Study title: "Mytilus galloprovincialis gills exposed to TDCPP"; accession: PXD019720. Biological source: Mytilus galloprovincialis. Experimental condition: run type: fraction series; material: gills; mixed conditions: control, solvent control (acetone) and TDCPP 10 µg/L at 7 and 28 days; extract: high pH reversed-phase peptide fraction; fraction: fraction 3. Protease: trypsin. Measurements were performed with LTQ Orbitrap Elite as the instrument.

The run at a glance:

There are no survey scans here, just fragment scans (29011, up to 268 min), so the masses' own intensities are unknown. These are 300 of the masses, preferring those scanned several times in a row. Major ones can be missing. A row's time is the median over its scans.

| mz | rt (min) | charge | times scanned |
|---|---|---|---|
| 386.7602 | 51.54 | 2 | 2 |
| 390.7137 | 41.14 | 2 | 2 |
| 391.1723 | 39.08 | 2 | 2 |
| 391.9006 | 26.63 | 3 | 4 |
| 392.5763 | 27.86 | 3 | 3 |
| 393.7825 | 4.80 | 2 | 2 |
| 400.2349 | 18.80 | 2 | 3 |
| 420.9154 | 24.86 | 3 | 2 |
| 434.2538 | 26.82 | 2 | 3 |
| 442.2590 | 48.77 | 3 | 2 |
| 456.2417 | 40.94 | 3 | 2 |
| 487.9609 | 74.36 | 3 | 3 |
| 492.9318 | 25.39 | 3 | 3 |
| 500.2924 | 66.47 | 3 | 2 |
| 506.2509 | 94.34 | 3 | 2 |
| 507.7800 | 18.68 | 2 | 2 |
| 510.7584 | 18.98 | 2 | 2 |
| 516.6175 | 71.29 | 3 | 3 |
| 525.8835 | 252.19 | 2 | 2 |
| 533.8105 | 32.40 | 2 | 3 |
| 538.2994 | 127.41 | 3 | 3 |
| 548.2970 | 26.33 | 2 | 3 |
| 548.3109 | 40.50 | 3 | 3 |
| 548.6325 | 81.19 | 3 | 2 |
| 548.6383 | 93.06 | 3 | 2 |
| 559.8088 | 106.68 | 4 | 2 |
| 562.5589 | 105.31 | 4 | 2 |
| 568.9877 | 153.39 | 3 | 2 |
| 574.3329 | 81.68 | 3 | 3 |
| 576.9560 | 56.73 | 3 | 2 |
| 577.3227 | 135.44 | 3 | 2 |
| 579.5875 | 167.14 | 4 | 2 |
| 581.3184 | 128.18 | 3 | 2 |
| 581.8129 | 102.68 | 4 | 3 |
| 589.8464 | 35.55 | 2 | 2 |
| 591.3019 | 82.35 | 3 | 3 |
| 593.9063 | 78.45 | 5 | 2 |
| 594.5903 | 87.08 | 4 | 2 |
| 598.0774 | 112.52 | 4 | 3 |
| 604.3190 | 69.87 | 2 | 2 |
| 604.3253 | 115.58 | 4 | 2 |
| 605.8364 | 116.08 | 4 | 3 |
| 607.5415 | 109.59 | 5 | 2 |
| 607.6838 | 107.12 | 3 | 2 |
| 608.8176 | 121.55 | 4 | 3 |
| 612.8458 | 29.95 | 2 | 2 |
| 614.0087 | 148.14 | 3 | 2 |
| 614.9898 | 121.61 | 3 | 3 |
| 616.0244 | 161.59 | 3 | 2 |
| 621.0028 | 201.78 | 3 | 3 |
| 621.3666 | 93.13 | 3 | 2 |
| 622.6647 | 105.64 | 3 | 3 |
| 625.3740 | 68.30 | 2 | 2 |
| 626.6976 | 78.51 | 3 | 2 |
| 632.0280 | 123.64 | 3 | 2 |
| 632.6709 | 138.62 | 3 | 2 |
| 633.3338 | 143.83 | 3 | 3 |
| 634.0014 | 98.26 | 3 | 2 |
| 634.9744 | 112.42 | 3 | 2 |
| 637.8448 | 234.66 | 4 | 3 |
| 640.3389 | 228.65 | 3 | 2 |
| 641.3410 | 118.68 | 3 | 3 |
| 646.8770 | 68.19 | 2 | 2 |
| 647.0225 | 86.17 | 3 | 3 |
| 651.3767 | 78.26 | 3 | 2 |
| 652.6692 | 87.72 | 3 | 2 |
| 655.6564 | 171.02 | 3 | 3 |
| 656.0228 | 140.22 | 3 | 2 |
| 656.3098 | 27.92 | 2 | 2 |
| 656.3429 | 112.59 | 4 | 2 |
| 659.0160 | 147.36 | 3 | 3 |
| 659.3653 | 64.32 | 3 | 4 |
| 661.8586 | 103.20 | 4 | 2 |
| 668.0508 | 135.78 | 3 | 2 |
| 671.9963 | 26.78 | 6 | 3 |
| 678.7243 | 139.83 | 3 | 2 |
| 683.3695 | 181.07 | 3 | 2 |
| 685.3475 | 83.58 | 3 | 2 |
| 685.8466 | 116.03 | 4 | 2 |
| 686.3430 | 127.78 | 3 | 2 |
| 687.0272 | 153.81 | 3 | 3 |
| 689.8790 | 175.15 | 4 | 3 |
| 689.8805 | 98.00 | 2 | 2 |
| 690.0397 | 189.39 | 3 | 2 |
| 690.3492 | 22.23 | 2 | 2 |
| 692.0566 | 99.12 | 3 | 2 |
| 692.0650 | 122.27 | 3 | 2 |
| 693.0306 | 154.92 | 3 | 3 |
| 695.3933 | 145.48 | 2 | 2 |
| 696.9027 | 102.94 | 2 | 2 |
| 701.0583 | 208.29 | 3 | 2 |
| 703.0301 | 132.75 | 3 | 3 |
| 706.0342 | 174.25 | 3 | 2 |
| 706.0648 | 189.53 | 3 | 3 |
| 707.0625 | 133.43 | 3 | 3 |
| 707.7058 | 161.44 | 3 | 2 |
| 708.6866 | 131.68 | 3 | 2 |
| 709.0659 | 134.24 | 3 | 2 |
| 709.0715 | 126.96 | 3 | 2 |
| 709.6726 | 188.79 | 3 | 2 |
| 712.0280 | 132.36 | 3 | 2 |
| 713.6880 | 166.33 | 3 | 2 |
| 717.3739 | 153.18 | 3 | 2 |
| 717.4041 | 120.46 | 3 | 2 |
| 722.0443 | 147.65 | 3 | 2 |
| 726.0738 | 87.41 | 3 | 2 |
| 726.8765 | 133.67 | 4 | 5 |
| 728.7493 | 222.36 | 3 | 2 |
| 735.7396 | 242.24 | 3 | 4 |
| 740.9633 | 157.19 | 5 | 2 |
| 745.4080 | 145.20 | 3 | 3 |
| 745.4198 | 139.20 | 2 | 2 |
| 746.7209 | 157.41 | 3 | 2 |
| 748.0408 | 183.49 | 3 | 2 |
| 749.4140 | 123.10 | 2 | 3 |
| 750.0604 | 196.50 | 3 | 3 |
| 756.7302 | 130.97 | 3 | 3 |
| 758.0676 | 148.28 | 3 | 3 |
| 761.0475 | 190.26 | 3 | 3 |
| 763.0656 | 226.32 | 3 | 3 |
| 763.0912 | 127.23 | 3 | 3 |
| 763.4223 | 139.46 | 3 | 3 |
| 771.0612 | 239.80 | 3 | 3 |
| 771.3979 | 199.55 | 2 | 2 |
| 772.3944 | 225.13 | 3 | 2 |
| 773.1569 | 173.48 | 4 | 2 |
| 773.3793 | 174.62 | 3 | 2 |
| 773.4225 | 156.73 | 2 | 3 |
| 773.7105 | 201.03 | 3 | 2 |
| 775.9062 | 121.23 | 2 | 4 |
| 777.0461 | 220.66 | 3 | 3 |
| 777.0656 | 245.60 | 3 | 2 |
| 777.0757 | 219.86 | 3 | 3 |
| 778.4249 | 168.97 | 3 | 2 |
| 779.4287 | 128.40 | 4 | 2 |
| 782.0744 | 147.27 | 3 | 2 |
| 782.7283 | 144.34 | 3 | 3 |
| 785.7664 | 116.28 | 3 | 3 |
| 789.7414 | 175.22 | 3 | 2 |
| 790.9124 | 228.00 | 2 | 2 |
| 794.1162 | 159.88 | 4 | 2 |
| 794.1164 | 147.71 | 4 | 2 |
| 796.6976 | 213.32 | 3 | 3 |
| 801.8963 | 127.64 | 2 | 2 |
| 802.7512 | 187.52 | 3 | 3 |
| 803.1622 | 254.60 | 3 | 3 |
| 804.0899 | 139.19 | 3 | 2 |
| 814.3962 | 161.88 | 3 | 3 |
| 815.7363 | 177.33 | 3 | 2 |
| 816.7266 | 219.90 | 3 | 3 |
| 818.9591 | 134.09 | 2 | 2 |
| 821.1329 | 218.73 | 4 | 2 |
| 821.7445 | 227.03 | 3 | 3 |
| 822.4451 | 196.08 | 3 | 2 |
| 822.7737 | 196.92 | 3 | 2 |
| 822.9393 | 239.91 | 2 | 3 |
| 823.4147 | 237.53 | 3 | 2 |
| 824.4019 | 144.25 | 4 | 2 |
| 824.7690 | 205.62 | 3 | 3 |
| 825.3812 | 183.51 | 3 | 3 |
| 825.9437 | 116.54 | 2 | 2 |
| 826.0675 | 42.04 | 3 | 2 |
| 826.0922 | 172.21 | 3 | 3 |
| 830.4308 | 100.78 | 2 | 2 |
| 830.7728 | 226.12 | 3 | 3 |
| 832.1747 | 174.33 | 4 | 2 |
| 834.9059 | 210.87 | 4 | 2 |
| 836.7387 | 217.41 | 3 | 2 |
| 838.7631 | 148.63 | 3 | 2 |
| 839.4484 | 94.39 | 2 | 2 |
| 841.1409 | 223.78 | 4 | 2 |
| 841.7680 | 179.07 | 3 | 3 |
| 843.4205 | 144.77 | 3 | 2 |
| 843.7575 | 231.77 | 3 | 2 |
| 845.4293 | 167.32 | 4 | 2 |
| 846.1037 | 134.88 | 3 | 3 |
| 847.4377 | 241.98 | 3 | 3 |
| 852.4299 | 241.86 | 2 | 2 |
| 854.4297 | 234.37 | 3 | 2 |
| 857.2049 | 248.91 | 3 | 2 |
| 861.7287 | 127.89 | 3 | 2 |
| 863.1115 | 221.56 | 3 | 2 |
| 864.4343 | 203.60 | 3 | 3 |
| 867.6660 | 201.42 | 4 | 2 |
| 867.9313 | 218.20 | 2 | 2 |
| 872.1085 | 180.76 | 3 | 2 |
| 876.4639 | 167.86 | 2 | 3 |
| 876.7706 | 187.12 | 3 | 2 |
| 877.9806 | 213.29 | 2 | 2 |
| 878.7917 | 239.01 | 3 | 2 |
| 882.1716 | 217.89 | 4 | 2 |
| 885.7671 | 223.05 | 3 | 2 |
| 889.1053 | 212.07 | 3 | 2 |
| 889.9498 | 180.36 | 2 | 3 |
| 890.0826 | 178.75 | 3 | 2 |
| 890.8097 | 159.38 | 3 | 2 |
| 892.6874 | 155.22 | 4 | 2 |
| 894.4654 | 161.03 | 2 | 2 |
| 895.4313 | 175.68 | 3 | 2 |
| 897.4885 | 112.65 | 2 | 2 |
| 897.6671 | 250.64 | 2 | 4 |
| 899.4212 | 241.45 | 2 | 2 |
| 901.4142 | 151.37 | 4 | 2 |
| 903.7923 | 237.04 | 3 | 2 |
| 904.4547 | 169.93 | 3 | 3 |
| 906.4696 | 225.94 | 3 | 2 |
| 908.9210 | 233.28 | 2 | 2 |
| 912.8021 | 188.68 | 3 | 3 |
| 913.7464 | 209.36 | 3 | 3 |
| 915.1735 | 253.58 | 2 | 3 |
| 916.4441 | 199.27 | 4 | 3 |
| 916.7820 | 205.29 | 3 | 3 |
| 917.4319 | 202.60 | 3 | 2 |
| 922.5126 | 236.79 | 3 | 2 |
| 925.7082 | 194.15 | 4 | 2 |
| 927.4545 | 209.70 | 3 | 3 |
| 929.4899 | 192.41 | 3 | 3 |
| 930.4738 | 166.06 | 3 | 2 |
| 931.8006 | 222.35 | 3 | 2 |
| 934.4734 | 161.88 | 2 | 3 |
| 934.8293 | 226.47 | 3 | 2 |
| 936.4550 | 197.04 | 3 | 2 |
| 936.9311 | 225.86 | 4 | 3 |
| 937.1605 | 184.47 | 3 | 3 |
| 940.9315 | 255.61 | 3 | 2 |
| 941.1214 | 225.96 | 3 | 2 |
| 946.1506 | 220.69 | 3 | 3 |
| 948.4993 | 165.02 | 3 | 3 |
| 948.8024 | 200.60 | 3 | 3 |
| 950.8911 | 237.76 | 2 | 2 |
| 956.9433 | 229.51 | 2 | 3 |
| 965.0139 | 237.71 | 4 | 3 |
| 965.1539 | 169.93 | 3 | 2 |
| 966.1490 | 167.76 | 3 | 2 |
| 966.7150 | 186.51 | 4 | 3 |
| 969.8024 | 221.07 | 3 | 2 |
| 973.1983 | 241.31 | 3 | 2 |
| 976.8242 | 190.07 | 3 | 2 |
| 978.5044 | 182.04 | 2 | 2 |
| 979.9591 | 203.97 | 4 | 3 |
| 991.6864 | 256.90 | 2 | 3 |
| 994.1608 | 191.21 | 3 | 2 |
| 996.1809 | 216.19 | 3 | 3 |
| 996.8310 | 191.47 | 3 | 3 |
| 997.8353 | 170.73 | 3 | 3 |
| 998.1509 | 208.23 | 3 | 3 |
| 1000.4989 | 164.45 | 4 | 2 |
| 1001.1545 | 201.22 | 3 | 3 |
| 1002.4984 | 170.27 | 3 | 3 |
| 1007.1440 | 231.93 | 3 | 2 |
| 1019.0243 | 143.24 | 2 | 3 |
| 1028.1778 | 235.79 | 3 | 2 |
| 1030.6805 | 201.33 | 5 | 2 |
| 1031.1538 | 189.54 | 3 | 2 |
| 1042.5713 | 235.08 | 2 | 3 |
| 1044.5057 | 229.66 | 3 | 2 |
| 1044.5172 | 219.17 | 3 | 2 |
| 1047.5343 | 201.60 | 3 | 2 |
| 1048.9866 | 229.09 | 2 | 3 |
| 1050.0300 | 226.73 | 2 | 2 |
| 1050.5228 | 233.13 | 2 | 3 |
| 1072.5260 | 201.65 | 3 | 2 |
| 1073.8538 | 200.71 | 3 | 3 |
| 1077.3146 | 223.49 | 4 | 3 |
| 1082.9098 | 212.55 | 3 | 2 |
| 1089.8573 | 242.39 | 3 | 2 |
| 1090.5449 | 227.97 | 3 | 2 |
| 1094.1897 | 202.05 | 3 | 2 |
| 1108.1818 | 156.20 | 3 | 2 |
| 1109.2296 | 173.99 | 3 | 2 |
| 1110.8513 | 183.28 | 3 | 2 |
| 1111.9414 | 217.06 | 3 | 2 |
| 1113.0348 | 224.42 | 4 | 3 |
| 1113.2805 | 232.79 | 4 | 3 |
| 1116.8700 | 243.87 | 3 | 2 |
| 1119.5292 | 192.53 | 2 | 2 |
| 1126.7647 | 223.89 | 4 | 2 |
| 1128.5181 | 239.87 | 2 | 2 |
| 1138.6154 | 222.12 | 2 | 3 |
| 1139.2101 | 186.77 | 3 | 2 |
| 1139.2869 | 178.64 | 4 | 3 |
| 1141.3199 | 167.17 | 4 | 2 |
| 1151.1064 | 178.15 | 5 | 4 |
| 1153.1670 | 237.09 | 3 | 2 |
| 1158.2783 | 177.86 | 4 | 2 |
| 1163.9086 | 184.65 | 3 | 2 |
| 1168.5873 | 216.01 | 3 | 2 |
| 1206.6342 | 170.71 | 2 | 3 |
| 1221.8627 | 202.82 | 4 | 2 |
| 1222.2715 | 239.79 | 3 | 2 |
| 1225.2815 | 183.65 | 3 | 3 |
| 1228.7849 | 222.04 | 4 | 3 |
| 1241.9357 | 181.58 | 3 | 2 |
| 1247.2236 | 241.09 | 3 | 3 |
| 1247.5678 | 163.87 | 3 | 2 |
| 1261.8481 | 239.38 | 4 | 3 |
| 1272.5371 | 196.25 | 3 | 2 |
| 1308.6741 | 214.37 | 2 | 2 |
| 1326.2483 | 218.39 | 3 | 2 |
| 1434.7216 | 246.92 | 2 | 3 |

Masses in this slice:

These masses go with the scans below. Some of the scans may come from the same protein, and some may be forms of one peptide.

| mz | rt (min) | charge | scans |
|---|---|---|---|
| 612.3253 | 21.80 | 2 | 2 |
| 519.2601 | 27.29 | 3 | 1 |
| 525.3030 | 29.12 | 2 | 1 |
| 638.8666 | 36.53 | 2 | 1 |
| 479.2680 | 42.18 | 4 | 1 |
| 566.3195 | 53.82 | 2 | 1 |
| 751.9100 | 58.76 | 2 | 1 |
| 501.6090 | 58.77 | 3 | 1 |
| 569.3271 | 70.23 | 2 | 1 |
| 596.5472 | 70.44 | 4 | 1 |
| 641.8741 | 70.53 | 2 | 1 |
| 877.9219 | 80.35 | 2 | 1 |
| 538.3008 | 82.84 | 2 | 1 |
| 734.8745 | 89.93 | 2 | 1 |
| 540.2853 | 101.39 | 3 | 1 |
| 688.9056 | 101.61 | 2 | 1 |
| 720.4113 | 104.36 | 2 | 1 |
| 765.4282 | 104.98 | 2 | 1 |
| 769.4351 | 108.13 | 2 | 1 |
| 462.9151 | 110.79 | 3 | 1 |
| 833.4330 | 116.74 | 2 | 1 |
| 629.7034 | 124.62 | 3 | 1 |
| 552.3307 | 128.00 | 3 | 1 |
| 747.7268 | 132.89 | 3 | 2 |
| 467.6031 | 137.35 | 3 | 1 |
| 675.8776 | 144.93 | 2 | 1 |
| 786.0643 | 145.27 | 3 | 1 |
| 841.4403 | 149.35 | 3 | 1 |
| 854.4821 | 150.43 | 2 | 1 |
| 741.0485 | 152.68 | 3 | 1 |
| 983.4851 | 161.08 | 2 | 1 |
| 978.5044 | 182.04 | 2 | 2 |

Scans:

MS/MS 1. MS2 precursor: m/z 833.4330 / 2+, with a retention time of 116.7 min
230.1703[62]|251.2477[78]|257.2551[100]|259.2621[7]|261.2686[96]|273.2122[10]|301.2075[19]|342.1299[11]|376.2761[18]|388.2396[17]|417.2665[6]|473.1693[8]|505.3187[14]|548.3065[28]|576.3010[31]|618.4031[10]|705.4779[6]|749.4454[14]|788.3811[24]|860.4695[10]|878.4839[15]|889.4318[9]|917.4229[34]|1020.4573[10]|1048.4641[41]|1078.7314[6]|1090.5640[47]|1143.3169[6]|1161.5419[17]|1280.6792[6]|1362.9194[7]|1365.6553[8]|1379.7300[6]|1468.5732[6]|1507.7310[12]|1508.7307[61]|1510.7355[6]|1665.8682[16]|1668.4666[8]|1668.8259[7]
Peak annotations: y1 at 376.28 | y2 at 505.32 | y3 at 618.40 | y4 at 749.45 | y5 at 878.48 | y7 at 1090.56 | y10 at 1365.66 | b1 at 301.21 | b2 at 388.24 | b4 at 576.30 | b6 at 788.38 | b7 at 917.42 | b8 at 1048.46 | b9 at 1161.54 | y5-H2O at 860.47 | a1 at 273.21 | a3 at 417.27 | a4 at 548.31 | a7 at 889.43 | parent at 1665.87 | internal-PDE at 342.13 | internal-MPDE at 473.17 | intact tag at 230.17
Assignment: (+229.16)-ASGMPDEMIEK(+229.16)
Conf.: firm
Runners-up: none found

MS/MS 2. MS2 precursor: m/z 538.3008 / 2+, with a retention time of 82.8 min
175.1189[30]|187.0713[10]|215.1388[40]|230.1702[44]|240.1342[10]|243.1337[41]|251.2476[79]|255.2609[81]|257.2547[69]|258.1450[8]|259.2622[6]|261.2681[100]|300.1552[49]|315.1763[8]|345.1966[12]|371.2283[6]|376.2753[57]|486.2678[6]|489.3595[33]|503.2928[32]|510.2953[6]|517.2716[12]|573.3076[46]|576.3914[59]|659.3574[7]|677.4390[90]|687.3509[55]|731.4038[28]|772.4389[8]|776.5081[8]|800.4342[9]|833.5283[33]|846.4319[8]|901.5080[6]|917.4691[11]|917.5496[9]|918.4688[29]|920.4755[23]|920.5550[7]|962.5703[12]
Peak annotations: y1 at 175.12 | y4 at 503.29 | y6 at 731.40 | b1 at 345.20 | b3 at 573.31 | b4 at 687.35 | b5 at 800.43 | y4-NH3 at 486.27 | a4 at 659.36 | a5 at 772.44 | intact tag at 230.17
Assignment: (+229.16)-DLDNLTR
Conf.: firm
Runners-up: none found

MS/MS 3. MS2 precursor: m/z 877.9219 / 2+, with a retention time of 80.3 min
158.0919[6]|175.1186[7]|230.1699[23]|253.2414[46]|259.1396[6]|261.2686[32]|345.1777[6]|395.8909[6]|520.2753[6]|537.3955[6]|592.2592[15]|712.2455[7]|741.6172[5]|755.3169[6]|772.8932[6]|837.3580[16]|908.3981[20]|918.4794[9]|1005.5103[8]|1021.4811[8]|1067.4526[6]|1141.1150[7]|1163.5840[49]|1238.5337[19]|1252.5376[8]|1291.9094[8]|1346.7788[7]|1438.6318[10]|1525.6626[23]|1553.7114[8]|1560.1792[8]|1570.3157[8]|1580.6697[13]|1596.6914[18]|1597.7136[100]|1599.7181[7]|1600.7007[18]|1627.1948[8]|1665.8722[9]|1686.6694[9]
Peak annotations: y1 at 175.12 | y8 at 918.48 | y9 at 1005.51 | y11 at 1163.58 | y13 at 1438.63 | b3 at 592.26 | b6 at 837.36 | b7 at 908.40 | b8 at 1021.48 | b10 at 1238.53 | y1-NH3 at 158.09 | y2-NH3 at 259.14 | intact tag at 230.17
Assignment: (+229.16)-SC(+57.02)DTGSAIC(+57.02)GIQTR
Conf.: firm
Runners-up: none found

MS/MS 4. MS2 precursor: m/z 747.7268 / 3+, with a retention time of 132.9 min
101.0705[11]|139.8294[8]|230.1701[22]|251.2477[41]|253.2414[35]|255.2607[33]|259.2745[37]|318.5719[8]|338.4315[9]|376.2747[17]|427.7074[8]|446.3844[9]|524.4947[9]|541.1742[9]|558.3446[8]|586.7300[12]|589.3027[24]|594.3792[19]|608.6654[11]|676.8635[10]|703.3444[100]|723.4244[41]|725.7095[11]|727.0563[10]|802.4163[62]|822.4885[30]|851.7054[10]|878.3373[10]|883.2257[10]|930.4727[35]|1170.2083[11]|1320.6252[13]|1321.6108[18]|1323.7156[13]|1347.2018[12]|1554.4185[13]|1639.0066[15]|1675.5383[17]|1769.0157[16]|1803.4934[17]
Peak annotations: y1 at 376.27 | y3 at 594.38 | y4 at 723.42 | y5 at 822.49 | b3 at 589.30 | b4 at 703.34 | b5 at 802.42 | b6 at 930.47 | b10 at 1320.63 | imm Q at 101.07 | intact tag at 230.17
Assignment: (+229.16)-ETENVQSSSEVVEAFK(+229.16)
Conf.: firm
Runners-up: none found

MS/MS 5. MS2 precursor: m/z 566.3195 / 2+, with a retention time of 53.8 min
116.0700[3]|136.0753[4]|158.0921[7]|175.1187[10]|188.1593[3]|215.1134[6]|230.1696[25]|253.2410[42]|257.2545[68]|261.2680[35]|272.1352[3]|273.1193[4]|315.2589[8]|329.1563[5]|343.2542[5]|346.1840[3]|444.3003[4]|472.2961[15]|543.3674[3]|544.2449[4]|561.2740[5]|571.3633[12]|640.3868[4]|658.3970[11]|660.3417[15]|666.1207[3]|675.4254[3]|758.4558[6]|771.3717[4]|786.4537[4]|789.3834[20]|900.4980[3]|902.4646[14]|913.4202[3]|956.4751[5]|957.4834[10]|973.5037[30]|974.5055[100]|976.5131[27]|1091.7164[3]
Peak annotations: y1 at 175.12 | y4 at 346.18 | y6 at 561.27 | y7 at 660.34 | y8 at 789.38 | b1 at 343.25 | b2 at 472.30 | b3 at 571.36 | b4 at 658.40 | b5 at 786.45 | b7 at 900.50 | y1-NH3 at 158.09 | y2-NH3 at 215.11 | y3-NH3 at 272.14 | y4-NH3 at 329.16 | y6-NH3 at 544.24 | y8-H2O at 771.37 | b4-H2O at 640.39 | a1 at 315.26 | a2 at 444.30 | a3 at 543.37 | a5 at 758.46 | internal-SQG at 273.12 | intact tag at 230.17
Assignment: (+229.16)-IEVSQGGGR
Conf.: firm
Runners-up: none found

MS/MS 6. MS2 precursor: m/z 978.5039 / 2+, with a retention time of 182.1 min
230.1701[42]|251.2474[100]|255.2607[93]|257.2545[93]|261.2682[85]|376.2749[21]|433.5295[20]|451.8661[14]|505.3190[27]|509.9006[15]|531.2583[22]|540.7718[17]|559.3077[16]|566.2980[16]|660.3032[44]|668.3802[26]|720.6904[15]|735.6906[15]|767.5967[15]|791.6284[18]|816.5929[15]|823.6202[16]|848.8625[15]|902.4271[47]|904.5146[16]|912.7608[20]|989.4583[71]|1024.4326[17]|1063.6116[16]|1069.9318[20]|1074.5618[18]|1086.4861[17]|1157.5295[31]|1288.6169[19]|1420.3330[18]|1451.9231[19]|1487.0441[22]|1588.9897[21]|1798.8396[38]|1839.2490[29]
Peak annotations: y1 at 376.27 | y2 at 505.32 | y3 at 668.38 | b3 at 531.26 | b4 at 660.30 | b6 at 902.43 | b7 at 989.46 | b9 at 1288.62 | b8-H2O at 1157.53 | intact tag at 230.17
Assignment: (+229.16)-DADELESWIYEK(+229.16)
Conf.: firm
Runners-up: none found

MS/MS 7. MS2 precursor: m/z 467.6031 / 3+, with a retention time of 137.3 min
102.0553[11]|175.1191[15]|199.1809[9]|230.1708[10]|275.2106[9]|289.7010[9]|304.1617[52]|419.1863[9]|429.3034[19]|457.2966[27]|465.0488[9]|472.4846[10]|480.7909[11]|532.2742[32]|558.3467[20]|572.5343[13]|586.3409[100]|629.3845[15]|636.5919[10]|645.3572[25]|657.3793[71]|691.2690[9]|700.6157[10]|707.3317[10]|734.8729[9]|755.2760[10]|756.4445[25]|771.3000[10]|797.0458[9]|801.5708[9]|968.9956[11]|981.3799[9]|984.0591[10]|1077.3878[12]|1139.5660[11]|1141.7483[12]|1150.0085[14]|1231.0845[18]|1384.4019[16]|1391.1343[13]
Peak annotations: y1 at 175.12 | y2 at 304.16 | y3 at 419.19 | y4 at 532.27 | y5 at 645.36 | b3 at 457.30 | b4 at 586.34 | b5 at 657.38 | b6 at 756.44 | a3 at 429.30 | a4 at 558.35 | a5 at 629.38 | imm E at 102.06 | intact tag at 230.17
Assignment: (+229.16)-GGLEAVLIDER
Conf.: firm
Runners-up: none found

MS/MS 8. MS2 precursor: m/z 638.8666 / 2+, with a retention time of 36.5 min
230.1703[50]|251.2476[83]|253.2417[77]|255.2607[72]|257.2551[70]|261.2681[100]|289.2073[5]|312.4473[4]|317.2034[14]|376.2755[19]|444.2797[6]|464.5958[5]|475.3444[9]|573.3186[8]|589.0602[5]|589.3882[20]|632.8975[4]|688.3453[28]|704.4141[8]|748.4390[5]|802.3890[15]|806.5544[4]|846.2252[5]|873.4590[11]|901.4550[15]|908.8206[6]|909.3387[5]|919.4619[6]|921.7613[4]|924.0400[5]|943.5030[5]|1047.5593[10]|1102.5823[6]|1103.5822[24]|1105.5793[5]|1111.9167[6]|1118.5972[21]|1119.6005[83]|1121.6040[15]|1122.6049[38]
Peak annotations: y1 at 376.28 | y2 at 475.34 | y3 at 589.39 | y4 at 704.41 | b1 at 317.20 | b3 at 573.32 | b4 at 688.35 | b5 at 802.39 | b6 at 901.46 | y6-NH3 at 943.50 | a1 at 289.21 | a6 at 873.46 | intact tag at 230.17
Assignment: (+229.16)-SQQDNVK(+229.16)
Conf.: firm
Runners-up: none found

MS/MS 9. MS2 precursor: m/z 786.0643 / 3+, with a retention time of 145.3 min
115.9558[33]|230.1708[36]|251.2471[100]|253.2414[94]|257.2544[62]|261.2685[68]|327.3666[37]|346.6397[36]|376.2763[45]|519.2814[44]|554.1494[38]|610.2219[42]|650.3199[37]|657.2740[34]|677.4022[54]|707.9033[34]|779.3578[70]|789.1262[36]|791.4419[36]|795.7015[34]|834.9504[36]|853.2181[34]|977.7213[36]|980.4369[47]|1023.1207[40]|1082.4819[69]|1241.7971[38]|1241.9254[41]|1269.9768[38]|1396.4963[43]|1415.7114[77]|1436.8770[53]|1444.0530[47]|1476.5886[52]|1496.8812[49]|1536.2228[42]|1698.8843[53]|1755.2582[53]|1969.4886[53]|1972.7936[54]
Peak annotations: y1 at 376.28 | y4 at 677.40 | b3 at 519.28 | b4 at 650.32 | b5 at 779.36 | b8 at 980.44 | intact tag at 230.17
Assignment: (+229.16)-SAMMEGSGTLEDQLEATK(+229.16)
Conf.: good
Runners-up: none found

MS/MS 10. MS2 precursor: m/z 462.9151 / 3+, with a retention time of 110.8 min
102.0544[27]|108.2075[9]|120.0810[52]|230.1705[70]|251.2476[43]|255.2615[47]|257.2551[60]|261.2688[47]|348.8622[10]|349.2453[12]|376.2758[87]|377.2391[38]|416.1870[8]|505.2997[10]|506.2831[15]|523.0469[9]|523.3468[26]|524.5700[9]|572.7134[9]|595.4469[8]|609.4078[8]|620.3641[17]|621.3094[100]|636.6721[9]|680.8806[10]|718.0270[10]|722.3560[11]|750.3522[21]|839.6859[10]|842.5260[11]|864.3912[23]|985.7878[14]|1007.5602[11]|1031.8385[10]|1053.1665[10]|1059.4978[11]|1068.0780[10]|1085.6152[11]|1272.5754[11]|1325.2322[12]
Peak annotations: y1 at 376.28 | y2 at 523.35 | b1 at 377.24 | b2 at 506.28 | b3 at 621.31 | b4 at 750.35 | b5 at 864.39 | y3-NH3 at 620.36 | a1 at 349.25 | a4 at 722.36 | imm E at 102.05 | imm F at 120.08 | intact tag at 230.17
Assignment: (+229.16)-FEDENFK(+229.16)
Conf.: firm
Runners-up: none found

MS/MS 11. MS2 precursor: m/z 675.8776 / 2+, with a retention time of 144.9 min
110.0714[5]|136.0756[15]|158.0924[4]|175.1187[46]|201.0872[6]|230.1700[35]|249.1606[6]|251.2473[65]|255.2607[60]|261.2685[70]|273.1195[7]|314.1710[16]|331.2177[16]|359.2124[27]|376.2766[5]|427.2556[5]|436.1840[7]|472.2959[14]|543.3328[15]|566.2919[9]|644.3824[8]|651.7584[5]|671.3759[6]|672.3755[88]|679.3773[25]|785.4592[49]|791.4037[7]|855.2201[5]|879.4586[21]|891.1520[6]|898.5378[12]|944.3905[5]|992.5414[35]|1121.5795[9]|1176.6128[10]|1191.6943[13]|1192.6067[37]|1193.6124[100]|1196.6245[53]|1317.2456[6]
Peak annotations: y1 at 175.12 | y4 at 566.29 | y5 at 679.38 | y7 at 879.46 | y8 at 992.54 | b1 at 359.21 | b2 at 472.30 | b3 at 543.33 | b4 at 672.38 | b5 at 785.46 | b6 at 898.54 | y1-NH3 at 158.09 | y2-NH3 at 273.12 | y3-NH3 at 436.18 | a1 at 331.22 | a4 at 644.38 | internal-AE at 201.09 | internal-IAE at 314.17 | internal-IAEI at 427.26 | imm Y at 136.08 | intact tag at 230.17
Assignment: (+229.16)-EIAEILYDR
Conf.: firm
Runners-up: none found

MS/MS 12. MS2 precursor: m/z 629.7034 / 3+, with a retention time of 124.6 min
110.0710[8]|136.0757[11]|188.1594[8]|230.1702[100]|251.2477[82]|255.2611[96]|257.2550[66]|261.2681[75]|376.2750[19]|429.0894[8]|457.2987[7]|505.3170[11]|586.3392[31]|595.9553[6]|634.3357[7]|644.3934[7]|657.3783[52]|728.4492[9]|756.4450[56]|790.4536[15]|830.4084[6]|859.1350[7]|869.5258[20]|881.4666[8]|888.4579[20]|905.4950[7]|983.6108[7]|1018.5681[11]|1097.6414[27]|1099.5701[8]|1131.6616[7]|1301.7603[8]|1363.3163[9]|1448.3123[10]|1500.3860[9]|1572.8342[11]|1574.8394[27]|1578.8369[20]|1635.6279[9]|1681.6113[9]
Against scan 7, this peptide measures about 486.30 Da heavier. Recurring here: that scan's b3, b4, b5 and b6. Moved by the same mass: that scan's y2 to 790.45 (y4 here), y3 to 905.50 (y5 here), y4 to 1018.57 (y6 here), y5 to 1131.66 (y7 here).
Peak annotations: y1 at 376.28 | y2 at 505.32 | y4 at 790.45 | y5 at 905.50 | y6 at 1018.57 | y7 at 1131.66 | y9 at 1301.76 | b3 at 457.30 | b4 at 586.34 | b5 at 657.38 | b6 at 756.45 | b7 at 869.53 | b9 at 1097.64 | y3-NH3 at 644.39 | y5-NH3 at 888.46 | a6 at 728.45 | intact tag at 230.17
Assignment: (+229.16)-GGLEAVLIDEREK(+229.16)
Conf.: firm
Runners-up: none found

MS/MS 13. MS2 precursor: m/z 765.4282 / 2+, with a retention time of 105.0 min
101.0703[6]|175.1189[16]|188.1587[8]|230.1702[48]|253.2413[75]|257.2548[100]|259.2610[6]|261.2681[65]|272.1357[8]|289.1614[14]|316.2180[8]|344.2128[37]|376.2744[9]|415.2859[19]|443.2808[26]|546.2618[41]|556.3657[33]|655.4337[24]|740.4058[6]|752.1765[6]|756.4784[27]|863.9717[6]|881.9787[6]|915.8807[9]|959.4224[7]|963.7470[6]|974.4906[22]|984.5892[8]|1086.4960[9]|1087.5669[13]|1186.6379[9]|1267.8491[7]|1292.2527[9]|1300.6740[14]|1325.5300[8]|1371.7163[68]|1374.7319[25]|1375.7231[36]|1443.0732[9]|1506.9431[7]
Peak annotations: y1 at 175.12 | y2 at 289.16 | y4 at 546.26 | y8 at 974.49 | y9 at 1087.57 | y10 at 1186.64 | b1 at 344.21 | b2 at 443.28 | b3 at 556.37 | b4 at 655.43 | b5 at 756.48 | b7 at 984.59 | y2-NH3 at 272.14 | a1 at 316.22 | a2 at 415.29 | imm Q at 101.07 | intact tag at 230.17
Assignment: (+229.16)-NVIVTIDQENR
Conf.: firm
Runners-up: none found

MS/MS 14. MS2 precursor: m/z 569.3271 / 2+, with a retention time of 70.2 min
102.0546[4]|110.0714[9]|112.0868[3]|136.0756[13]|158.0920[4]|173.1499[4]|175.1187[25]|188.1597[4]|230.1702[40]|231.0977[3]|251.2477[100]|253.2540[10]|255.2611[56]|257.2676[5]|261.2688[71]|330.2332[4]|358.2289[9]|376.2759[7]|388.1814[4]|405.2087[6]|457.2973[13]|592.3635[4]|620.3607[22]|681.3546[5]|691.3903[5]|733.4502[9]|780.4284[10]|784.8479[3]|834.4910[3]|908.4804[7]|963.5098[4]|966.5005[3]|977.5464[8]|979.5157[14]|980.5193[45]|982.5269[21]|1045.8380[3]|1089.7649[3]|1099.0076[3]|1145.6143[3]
Peak annotations: y1 at 175.12 | y3 at 405.21 | y5 at 681.35 | y6 at 780.43 | b1 at 358.23 | b2 at 457.30 | b3 at 620.36 | b4 at 733.45 | b5 at 834.49 | y1-NH3 at 158.09 | y3-NH3 at 388.18 | a1 at 330.23 | a3 at 592.36 | imm E at 102.05 | imm R-NH3 at 112.09 | imm Y at 136.08 | intact tag at 230.17
Assignment: (+229.16)-QVYITER
Conf.: firm
Runners-up: none found

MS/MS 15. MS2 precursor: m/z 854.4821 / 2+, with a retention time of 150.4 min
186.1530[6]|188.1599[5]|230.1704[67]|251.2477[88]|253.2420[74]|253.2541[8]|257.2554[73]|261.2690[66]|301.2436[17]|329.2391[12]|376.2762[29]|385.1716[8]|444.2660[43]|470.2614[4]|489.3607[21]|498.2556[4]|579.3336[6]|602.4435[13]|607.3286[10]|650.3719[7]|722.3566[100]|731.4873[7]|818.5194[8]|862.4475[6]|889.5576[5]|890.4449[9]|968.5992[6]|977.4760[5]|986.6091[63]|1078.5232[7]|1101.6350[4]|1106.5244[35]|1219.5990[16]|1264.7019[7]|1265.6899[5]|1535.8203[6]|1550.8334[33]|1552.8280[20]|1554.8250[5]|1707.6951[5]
Peak annotations: y1 at 376.28 | y2 at 489.36 | y3 at 602.44 | y4 at 731.49 | y5 at 818.52 | y6 at 889.56 | y7 at 986.61 | y8 at 1101.64 | y9 at 1264.70 | b1 at 329.24 | b2 at 444.27 | b3 at 607.33 | b4 at 722.36 | b6 at 890.44 | b7 at 977.48 | b8 at 1106.52 | b9 at 1219.60 | y7-H2O at 968.60 | a1 at 301.24 | a3 at 579.33 | a6 at 862.45 | a8 at 1078.52 | internal-PASE at 385.17 | internal-PASEI at 498.26 | intact tag at 230.17
Assignment: (+229.16)-VDYDPASEILK(+229.16)
Conf.: firm
Runners-up: none found

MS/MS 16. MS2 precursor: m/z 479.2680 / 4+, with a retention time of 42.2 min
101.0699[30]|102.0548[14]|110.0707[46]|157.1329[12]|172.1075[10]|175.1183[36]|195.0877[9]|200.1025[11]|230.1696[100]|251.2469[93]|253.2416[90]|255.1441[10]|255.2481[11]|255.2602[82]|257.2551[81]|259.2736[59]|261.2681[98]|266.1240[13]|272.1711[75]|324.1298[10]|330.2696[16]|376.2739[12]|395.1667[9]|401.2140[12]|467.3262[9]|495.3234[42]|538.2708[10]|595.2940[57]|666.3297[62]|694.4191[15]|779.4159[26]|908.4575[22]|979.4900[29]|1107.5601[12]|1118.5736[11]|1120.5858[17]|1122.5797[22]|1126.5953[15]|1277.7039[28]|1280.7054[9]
Peak annotations: y1 at 175.12 | y2 at 272.17 | y3 at 401.21 | y4 at 538.27 | y5 at 595.29 | y6 at 666.33 | y7 at 779.42 | y8 at 908.46 | y9 at 979.49 | y10 at 1107.56 | b2 at 495.32 | b4 at 694.42 | y2-NH3 at 255.14 | a1 at 330.27 | a2 at 467.33 | internal-AGH at 266.12 | internal-GHE at 324.13 | internal-AGHE at 395.17 | imm Q at 101.07 | imm E at 102.05 | imm H at 110.07 | intact tag at 230.17
Assignment: (+229.16)-KHQALQAELAGHEPR
Conf.: fair
Runners-up: K(+229.16)HQALQAELAGHEPR (speculative)

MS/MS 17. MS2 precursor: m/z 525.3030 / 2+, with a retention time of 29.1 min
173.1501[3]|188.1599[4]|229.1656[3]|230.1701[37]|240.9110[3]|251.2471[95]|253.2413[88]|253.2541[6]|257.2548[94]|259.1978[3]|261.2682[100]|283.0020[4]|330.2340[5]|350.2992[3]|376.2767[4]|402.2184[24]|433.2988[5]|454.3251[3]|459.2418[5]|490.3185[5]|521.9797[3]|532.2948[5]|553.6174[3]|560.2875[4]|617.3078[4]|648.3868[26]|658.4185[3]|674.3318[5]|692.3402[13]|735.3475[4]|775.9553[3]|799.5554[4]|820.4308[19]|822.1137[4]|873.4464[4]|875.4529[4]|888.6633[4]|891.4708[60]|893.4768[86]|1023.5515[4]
Peak annotations: y1 at 376.28 | y2 at 433.30 | y3 at 490.32 | y5 at 648.39 | b2 at 402.22 | b3 at 459.24 | b4 at 560.29 | b5 at 617.31 | b6 at 674.33 | a1 at 259.20 | a4 at 532.29 | intact tag at 230.17
Assignment: (+229.16)-GDGTGGK(+229.16)
Conf.: good
Runners-up: none found

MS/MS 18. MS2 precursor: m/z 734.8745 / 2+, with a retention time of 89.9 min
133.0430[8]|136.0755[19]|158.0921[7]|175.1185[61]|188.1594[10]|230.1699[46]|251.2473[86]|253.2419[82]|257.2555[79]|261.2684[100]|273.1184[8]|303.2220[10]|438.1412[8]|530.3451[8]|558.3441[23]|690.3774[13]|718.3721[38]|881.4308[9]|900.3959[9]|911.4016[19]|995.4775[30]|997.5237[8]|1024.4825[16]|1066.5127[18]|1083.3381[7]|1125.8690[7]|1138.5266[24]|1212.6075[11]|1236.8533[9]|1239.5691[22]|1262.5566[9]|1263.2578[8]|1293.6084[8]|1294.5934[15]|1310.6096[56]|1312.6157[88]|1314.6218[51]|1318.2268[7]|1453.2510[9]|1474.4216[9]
Peak annotations: y1 at 175.12 | y7 at 911.40 | y8 at 1024.48 | y9 at 1138.53 | b3 at 558.34 | b4 at 718.37 | b5 at 881.43 | b6 at 995.48 | b7 at 1066.51 | y1-NH3 at 158.09 | y2-NH3 at 273.12 | a1 at 303.22 | a3 at 530.35 | a4 at 690.38 | internal-C(+57.02)YN at 438.14 | imm C(cam) at 133.04 | imm Y at 136.08 | intact tag at 230.17
Assignment: (+229.16)-TNIC(+57.02)YNAIDR
Conf.: firm
Runners-up: none found

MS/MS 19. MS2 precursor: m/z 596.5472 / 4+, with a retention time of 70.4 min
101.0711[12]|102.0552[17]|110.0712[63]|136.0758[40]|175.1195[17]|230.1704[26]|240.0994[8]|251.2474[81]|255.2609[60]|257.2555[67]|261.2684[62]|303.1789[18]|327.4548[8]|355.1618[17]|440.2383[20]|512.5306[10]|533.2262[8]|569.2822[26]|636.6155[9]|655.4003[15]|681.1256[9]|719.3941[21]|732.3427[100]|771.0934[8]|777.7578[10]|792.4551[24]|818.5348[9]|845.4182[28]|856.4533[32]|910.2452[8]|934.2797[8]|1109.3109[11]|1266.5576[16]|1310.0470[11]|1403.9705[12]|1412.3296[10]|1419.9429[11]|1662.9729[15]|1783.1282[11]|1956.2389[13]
Peak annotations: y1 at 175.12 | y2 at 303.18 | y3 at 440.24 | y4 at 569.28 | y5 at 732.34 | y6 at 845.42 | b4 at 719.39 | b5 at 856.45 | b4-CH4SO at 655.40 | b5-CH4SO at 792.46 | internal-PEQ at 355.16 | imm Q at 101.07 | imm E at 102.06 | imm H at 110.07 | imm Y at 136.08 | intact tag at 230.17
Assignment: (+229.16)-LM(+15.99)QTHPEQAEQIYEHQR
Conf.: firm
Runners-up: none found

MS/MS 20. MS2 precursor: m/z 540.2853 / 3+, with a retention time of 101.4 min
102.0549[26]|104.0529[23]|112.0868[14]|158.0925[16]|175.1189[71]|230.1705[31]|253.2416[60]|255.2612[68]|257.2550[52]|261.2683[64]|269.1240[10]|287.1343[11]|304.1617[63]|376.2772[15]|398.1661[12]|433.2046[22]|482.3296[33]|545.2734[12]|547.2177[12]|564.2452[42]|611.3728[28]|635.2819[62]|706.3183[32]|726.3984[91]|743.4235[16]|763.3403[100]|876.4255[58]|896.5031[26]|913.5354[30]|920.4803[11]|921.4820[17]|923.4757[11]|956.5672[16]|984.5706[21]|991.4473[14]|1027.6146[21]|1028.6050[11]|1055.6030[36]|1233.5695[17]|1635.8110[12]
Peak annotations: y1 at 175.12 | y2 at 304.16 | y3 at 433.20 | y4 at 564.25 | y5 at 635.28 | y6 at 706.32 | y7 at 763.34 | y8 at 876.43 | y9 at 991.45 | y11 at 1233.57 | b4 at 743.42 | b6 at 913.54 | b7 at 984.57 | b8 at 1055.60 | y1-NH3 at 158.09 | y2-NH3 at 287.13 | y4-NH3 at 547.22 | b2-NH3 at 482.33 | b3-NH3 at 611.37 | b4-NH3 at 726.40 | b6-NH3 at 896.50 | a7 at 956.57 | a8 at 1027.61 | imm E at 102.05 | imm M at 104.05 | imm R-NH3 at 112.09 | intact tag at 230.17
Assignment: (+229.16)-RIEDLGAAMEER
Conf.: firm
Runners-up: none found

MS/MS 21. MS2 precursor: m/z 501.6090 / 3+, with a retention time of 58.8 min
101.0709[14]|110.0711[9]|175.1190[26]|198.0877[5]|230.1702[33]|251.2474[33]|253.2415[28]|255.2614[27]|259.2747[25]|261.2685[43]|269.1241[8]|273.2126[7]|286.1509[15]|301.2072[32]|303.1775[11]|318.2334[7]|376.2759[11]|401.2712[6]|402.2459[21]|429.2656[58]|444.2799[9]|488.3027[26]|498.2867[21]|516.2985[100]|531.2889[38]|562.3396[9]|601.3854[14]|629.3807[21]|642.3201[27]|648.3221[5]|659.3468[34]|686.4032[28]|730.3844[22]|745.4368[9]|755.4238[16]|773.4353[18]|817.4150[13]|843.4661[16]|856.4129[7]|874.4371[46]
Peak annotations: y1 at 175.12 | y2 at 303.18 | y3 at 402.25 | y4 at 531.29 | y5 at 659.35 | y6 at 730.38 | y7 at 817.42 | y8 at 874.44 | b1 at 301.21 | b2 at 429.27 | b3 at 516.30 | b4 at 629.38 | b5 at 686.40 | b6 at 773.44 | y2-NH3 at 286.15 | y5-NH3 at 642.32 | b3-H2O at 498.29 | b6-H2O at 755.42 | a1 at 273.21 | a2 at 401.27 | a3 at 488.30 | a4 at 601.39 | a6 at 745.44 | imm Q at 101.07 | intact tag at 230.17
Assignment: (+229.16)-AQSLGSAQEVQR
Conf.: firm
Runners-up: none found

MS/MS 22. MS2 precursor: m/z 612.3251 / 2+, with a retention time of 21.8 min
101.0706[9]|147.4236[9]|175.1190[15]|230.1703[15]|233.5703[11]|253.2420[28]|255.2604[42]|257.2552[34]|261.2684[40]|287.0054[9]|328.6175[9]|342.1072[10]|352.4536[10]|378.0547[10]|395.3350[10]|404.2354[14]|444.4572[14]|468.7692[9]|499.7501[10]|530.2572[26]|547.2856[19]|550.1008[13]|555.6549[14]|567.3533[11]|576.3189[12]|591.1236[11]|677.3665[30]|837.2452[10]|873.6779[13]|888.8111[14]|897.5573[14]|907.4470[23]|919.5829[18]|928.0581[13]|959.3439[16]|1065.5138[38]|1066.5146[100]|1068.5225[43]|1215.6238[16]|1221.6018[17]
Peak annotations: y1 at 175.12 | y5 at 547.29 | y9 at 907.45 | b2 at 404.24 | b4 at 576.32 | b5 at 677.37 | y5-NH3 at 530.26 | intact tag at 230.17
Assignment: (+229.16)-SSATTPSSTR
Conf.: fair
Runners-up: none found

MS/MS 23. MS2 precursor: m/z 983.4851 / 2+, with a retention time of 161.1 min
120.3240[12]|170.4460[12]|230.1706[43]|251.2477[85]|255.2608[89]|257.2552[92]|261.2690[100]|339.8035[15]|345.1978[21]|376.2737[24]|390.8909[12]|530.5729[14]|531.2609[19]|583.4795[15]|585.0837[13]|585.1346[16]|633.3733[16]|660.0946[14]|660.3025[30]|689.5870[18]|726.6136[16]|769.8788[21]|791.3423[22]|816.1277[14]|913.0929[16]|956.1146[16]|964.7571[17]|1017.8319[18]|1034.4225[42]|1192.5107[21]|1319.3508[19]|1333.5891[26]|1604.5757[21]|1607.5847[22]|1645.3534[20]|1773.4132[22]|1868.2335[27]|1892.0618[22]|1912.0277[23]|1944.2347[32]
Peak annotations: y1 at 376.27 | y3 at 633.37 | b1 at 345.20 | b3 at 531.26 | b4 at 660.30 | b5 at 791.34 | b7 at 1034.42 | b9 at 1333.59 | intact tag at 230.17
Assignment: (+229.16)-DADEMENWLQEK(+229.16)
Conf.: firm
Runners-up: none found

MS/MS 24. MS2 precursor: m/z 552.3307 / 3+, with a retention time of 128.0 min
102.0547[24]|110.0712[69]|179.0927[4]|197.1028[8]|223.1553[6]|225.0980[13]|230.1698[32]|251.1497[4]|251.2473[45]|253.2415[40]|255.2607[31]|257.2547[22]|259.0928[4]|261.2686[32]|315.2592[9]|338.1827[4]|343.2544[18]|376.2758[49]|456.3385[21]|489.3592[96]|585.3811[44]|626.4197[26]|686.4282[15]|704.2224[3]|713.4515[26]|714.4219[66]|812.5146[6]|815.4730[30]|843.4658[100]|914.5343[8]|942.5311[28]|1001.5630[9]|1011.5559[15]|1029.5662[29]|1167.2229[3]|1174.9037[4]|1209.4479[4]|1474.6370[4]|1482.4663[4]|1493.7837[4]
Peak annotations: y1 at 376.28 | y2 at 489.36 | y3 at 626.42 | y4 at 713.45 | y5 at 812.51 | b1 at 343.25 | b2 at 456.34 | b3 at 585.38 | b4 at 714.42 | b5 at 843.47 | b6 at 942.53 | b7 at 1029.57 | b7-H2O at 1011.56 | a1 at 315.26 | a4 at 686.43 | a5 at 815.47 | a6 at 914.53 | internal-SH-CO at 197.10 | internal-HL-CO at 223.16 | internal-SH at 225.10 | internal-HL at 251.15 | internal-EE at 259.09 | internal-SHL at 338.18 | imm E at 102.05 | imm H at 110.07 | intact tag at 230.17
Assignment: (+229.16)-ILEEEVSHLK(+229.16)
Conf.: firm
Runners-up: none found

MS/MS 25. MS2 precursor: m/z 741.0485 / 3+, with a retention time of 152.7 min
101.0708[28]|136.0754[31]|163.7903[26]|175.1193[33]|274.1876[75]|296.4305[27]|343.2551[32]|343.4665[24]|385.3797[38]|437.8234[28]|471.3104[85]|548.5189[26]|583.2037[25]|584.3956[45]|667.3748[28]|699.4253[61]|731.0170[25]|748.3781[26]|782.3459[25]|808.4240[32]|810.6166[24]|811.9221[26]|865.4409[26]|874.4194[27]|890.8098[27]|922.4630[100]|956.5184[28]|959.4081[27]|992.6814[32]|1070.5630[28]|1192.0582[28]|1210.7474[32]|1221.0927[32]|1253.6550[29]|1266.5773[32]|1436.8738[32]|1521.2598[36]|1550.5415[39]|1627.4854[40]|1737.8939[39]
Peak annotations: y1 at 175.12 | y2 at 274.19 | y7 at 865.44 | y8 at 922.46 | b1 at 343.26 | b2 at 471.31 | b3 at 584.40 | b4 at 699.43 | b7 at 1070.56 | imm Q at 101.07
Assignment: (+229.16)-IQIDQQDQTGLFTDDVR
Conf.: firm
Runners-up: none found

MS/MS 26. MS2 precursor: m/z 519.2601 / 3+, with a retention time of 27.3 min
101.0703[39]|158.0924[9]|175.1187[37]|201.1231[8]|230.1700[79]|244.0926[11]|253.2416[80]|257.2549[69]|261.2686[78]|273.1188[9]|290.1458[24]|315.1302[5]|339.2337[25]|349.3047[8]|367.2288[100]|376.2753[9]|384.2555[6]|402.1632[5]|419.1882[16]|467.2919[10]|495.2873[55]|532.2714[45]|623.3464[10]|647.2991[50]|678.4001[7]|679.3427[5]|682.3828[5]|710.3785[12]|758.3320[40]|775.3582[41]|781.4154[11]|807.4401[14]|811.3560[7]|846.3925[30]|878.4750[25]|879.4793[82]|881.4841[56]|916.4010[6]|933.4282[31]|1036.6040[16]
Peak annotations: y1 at 175.12 | y2 at 290.15 | y3 at 419.19 | y4 at 532.27 | y5 at 647.30 | y6 at 775.36 | y7 at 846.39 | y8 at 933.43 | b1 at 367.23 | b2 at 495.29 | b3 at 623.35 | b4 at 710.38 | b5 at 781.42 | y1-NH3 at 158.09 | y2-NH3 at 273.12 | y3-NH3 at 402.16 | y6-NH3 at 758.33 | y8-NH3 at 916.40 | a1 at 339.23 | a2 at 467.29 | a4 at 682.38 | internal-QD at 244.09 | internal-AQD at 315.13 | imm Q at 101.07 | intact tag at 230.17
Assignment: (+229.16)-HQQSAQDLEDR
Conf.: firm
Runners-up: none found

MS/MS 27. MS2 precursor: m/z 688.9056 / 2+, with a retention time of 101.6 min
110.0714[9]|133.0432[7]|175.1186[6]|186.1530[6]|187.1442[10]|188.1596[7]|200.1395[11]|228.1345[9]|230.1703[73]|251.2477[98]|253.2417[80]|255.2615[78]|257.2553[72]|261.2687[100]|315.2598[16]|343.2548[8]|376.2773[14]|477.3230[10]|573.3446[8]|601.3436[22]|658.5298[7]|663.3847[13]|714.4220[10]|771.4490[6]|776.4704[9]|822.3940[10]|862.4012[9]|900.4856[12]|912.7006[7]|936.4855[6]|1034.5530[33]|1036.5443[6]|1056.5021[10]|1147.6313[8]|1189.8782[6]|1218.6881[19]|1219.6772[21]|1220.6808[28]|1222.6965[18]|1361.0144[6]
Peak annotations: y1 at 376.28 | y2 at 477.32 | y4 at 663.38 | y5 at 776.47 | y7 at 1034.55 | b1 at 343.25 | b3 at 601.34 | b4 at 714.42 | b5 at 771.45 | b6 at 900.49 | a1 at 315.26 | a3 at 573.34 | intact tag at 230.17
Assignment: (+229.16)-IEEIGETK(+229.16)
Conf.: firm
Runners-up: none found

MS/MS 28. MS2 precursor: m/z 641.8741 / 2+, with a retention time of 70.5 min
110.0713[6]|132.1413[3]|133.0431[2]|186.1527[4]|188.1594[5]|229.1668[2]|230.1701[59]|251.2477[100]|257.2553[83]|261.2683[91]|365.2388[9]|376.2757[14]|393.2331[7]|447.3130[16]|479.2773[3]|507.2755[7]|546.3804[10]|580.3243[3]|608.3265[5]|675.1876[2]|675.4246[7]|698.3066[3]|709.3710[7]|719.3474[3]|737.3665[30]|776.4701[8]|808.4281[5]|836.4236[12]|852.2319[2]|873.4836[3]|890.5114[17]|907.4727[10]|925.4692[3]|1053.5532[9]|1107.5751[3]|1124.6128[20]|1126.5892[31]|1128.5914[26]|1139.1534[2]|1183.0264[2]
Peak annotations: y1 at 376.28 | y2 at 447.31 | y3 at 546.38 | y4 at 675.42 | y5 at 776.47 | y6 at 890.51 | b1 at 393.23 | b2 at 507.28 | b3 at 608.33 | b4 at 737.37 | b6 at 907.47 | y6-NH3 at 873.48 | a1 at 365.24 | a2 at 479.28 | a3 at 580.32 | a4 at 709.37 | intact tag at 230.17
Assignment: (+229.16)-YNTEVAK(+229.16)
Conf.: firm
Runners-up: none found

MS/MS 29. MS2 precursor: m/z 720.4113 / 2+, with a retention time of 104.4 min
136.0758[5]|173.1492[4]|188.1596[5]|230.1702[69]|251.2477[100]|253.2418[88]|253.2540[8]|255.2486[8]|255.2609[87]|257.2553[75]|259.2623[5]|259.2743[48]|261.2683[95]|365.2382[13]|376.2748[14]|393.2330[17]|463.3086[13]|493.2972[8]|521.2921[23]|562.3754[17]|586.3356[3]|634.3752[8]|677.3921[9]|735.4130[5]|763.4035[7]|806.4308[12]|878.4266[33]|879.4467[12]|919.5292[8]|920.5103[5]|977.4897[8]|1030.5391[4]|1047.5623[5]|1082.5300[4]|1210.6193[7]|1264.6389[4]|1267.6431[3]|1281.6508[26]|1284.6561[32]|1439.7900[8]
Peak annotations: y1 at 376.27 | y2 at 463.31 | y3 at 562.38 | y6 at 919.53 | b1 at 393.23 | b2 at 521.29 | b3 at 634.38 | a1 at 365.24 | a2 at 493.30 | imm Y at 136.08 | intact tag at 230.17
Assignment: (+229.16)-YQLEDVSK(+229.16)
Conf.: firm
Runners-up: none found

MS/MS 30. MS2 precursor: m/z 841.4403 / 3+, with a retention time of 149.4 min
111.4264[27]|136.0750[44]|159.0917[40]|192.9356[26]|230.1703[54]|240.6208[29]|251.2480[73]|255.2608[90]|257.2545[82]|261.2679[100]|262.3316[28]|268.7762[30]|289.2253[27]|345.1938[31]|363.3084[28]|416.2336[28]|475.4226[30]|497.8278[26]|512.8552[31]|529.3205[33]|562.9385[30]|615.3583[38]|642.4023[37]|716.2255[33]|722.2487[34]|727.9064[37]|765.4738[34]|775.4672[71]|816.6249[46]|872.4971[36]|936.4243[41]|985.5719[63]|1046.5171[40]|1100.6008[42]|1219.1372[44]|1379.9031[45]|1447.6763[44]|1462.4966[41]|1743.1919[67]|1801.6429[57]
Peak annotations: y5 at 615.36 | y8 at 872.50 | y9 at 985.57 | y10 at 1100.60 | b1 at 345.19 | b2 at 416.23 | b3 at 529.32 | b4 at 642.40 | b8 at 1046.52 | imm Y at 136.08 | intact tag at 230.17
Assignment: (+229.16)-DAILSSDDYGRDLASVQALQR
Conf.: good
Runners-up: none found

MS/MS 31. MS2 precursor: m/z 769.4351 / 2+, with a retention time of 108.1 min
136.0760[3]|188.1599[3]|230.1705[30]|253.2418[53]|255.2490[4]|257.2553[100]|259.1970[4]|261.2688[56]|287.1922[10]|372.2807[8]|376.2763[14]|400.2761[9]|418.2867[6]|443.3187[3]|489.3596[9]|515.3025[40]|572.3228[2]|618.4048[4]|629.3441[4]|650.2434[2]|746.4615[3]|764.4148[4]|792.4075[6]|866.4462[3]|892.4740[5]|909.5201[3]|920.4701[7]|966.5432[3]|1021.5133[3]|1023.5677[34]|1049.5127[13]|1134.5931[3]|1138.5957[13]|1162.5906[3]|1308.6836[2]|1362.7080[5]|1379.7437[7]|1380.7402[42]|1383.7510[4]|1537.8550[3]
Peak annotations: y1 at 376.28 | y2 at 489.36 | y3 at 618.40 | y4 at 746.46 | y5 at 909.52 | y6 at 966.54 | y7 at 1023.57 | y8 at 1138.60 | b1 at 287.19 | b2 at 400.28 | b3 at 515.30 | b4 at 572.32 | b5 at 629.34 | b6 at 792.41 | b7 at 920.47 | b8 at 1049.51 | b9 at 1162.59 | a1 at 259.20 | a2 at 372.28 | a6 at 764.41 | a7 at 892.47 | a8 at 1021.51 | a9 at 1134.59 | parent at 1537.86 | imm Y at 136.08 | intact tag at 230.17
Assignment: (+229.16)-GLN(+0.98)GGYQEIK(+229.16)
Conf.: firm
Runners-up: none found

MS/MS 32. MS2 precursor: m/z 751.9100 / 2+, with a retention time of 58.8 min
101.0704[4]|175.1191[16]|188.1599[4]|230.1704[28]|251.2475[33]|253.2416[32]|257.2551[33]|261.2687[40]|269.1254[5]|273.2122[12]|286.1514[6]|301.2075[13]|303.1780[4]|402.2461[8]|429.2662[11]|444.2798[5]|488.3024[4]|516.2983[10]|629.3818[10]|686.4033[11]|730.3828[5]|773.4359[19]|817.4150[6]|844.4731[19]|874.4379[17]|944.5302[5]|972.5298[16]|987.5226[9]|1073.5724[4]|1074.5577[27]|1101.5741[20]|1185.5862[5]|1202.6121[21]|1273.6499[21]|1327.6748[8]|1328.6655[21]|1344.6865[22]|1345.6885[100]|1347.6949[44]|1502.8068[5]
Same neutral mass as scan 21, at another charge and at about the same time. Shared peaks include that scan's b5, b6, y1, y2, y3, y6, y7 and y8.
Peak annotations: y1 at 175.12 | y2 at 303.18 | y3 at 402.25 | y6 at 730.38 | y7 at 817.42 | y8 at 874.44 | y9 at 987.52 | y10 at 1074.56 | y11 at 1202.61 | b1 at 301.21 | b2 at 429.27 | b3 at 516.30 | b4 at 629.38 | b5 at 686.40 | b6 at 773.44 | b7 at 844.47 | b8 at 972.53 | b9 at 1101.57 | y2-NH3 at 286.15 | y11-NH3 at 1185.59 | a1 at 273.21 | a3 at 488.30 | a8 at 944.53 | a9 at 1073.57 | parent at 1502.81 | imm Q at 101.07 | intact tag at 230.17
Assignment: (+229.16)-AQSLGSAQEVQR
Conf.: firm
Runners-up: none found

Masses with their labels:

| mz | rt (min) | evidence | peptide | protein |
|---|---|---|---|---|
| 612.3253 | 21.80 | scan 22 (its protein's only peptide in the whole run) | (+229.16)-SSATTPSSTR (uncertain) | DNA replication licensing factor MCM4 (A0A8B6FTE0), if the peptide is right (rests on one peptide) |
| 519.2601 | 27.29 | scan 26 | (+229.16)-HQQSAQDLEDR | LTD domain-containing protein (A0A8B6BUK4) |
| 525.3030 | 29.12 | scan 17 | (+229.16)-GDGTGGK(+229.16) | Peptidyl-prolyl cis-trans isomerase (A0A8B6BIH5) |
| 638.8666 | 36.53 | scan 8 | (+229.16)-SQQDNVK(+229.16) | Engulfment and cell motility protein 1 (A0A8B6HUT0) |
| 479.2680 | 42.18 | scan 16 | (+229.16)-KHQALQAELAGHEPR (site uncertain) | Spectrin alpha (A0A8B6D980) |
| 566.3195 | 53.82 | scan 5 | (+229.16)-IEVSQGGGR | Vitelline membrane outer layer 1-like protein (A0A8B6E1P9) |
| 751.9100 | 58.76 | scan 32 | (+229.16)-AQSLGSAQEVQR | Spectrin alpha (A0A8B6D980) |
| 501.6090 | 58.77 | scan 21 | (+229.16)-AQSLGSAQEVQR | Spectrin alpha (A0A8B6D980) |
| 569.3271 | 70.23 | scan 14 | (+229.16)-QVYITER | Engulfment and cell motility protein 1 (A0A8B6HUT0) |
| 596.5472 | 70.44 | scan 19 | (+229.16)-LM(+15.99)QTHPEQAEQIYEHQR | Spectrin alpha (A0A8B6D980) |
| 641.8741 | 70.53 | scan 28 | (+229.16)-YNTEVAK(+229.16) | Endoplasmic reticulum resident protein 44 (A0A8B6H228) |
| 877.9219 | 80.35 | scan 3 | (+229.16)-SC(+57.02)DTGSAIC(+57.02)GIQTR | Vitelline membrane outer layer 1-like protein (A0A8B6E1P9) |
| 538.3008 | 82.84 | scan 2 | (+229.16)-DLDNLTR | LTD domain-containing protein (A0A8B6BUK4) |
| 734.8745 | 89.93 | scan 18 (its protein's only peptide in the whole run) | (+229.16)-TNIC(+57.02)YNAIDR | acetate--CoA ligase (A0A8B6DFQ1) (rests on one peptide) |
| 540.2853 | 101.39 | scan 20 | (+229.16)-RIEDLGAAMEER | Spectrin alpha (A0A8B6D980) |
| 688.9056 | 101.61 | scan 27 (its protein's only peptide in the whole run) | (+229.16)-IEEIGETK(+229.16) | Protein phosphatase 1 regulatory subunit 12B (A0A8B6GLS2) (rests on one peptide) |
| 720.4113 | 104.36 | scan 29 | (+229.16)-YQLEDVSK(+229.16) | LTD domain-containing protein (A0A8B6BUK4) |
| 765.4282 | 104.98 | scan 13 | (+229.16)-NVIVTIDQENR | V-type H+-transporting ATPase subunit E (A0A8B6C2G0) |
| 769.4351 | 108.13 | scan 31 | (+229.16)-GLN(+0.98)GGYQEIK(+229.16) | Vitelline membrane outer layer 1-like protein (A0A8B6E1P9) |
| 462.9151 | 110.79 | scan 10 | (+229.16)-FEDENFK(+229.16) | Peptidyl-prolyl cis-trans isomerase (A0A8B6BIH5) |
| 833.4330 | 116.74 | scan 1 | (+229.16)-ASGMPDEMIEK(+229.16) | Uncharacterized protein (A0A8B6BK61) |
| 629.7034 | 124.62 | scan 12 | (+229.16)-GGLEAVLIDEREK(+229.16) | thiopurine S-methyltransferase (A0A8B6DL36) |
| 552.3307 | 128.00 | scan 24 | (+229.16)-ILEEEVSHLK(+229.16) | LTD domain-containing protein (A0A8B6BUK4) |
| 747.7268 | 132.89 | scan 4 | (+229.16)-ETENVQSSSEVVEAFK(+229.16) | Spectrin alpha (A0A8B6D980) |
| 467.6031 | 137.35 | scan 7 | (+229.16)-GGLEAVLIDER | thiopurine S-methyltransferase (A0A8B6DL36) |
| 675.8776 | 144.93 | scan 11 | (+229.16)-EIAEILYDR | Shell nacre collagen-like protein 1 (A0A0K0PUP6) |
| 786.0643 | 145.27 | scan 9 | (+229.16)-SAMMEGSGTLEDQLEATK(+229.16) | Spectrin alpha (A0A8B6D980) |
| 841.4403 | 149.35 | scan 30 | (+229.16)-DAILSSDDYGRDLASVQALQR | Spectrin alpha (A0A8B6D980) |
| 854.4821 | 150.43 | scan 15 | (+229.16)-VDYDPASEILK(+229.16) | thiopurine S-methyltransferase (A0A8B6DL36) |
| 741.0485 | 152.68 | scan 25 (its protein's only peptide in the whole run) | (+229.16)-IQIDQQDQTGLFTDDVR | Dynactin 3 (A0A8B6HTG9) (rests on one peptide) |
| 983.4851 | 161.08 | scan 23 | (+229.16)-DADEMENWLQEK(+229.16) | Spectrin alpha (A0A8B6D980) |
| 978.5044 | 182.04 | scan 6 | (+229.16)-DADELESWIYEK(+229.16) | Spectrin alpha (A0A8B6D980) |

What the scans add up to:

- Scans 2, 24, 26 and 29: 4 peptides of LTD domain-containing protein (MGAL_10B025541, A0A8B6BUK4). These scans cover residues 274-283, 295-302, 314-324 and 372-378 of its 1108 residues.
- Scans 3, 5 and 31: 3 peptides of Vitelline membrane outer layer 1-like protein (MGAL_10B064031, A0A8B6E1P9). These scans cover residues 58-66, 147-156 and 176-189 of its 213 residues.
- Scans 4, 6, 9, 16, 19, 20, 21, 23, 30 and 32: 9 peptides of Spectrin alpha (MGAL_10B045158, A0A8B6D980). These scans cover residues 55-66, 278-298, 828-842, 1173-1184, 1246-1262, 1504-1515, 2171-2188, 2203-2214 and 2338-2353 of its 2411 residues.
- Scans 7, 12 and 15: 3 peptides of thiopurine S-methyltransferase (MGAL_10B062599, A0A8B6DL36). These scans cover residues 126-138 and 188-198 of its 214 residues.
- Scans 8 and 14: 2 peptides of Engulfment and cell motility protein 1 (MGAL_10B041568, A0A8B6HUT0). These scans cover residues 29-35 and 86-92 of its 735 residues.
- Scans 10 and 17: 2 peptides of Peptidyl-prolyl cis-trans isomerase (MGAL_10B026660, A0A8B6BIH5). These scans cover residues 84-90 and 97-103 of its 178 residues.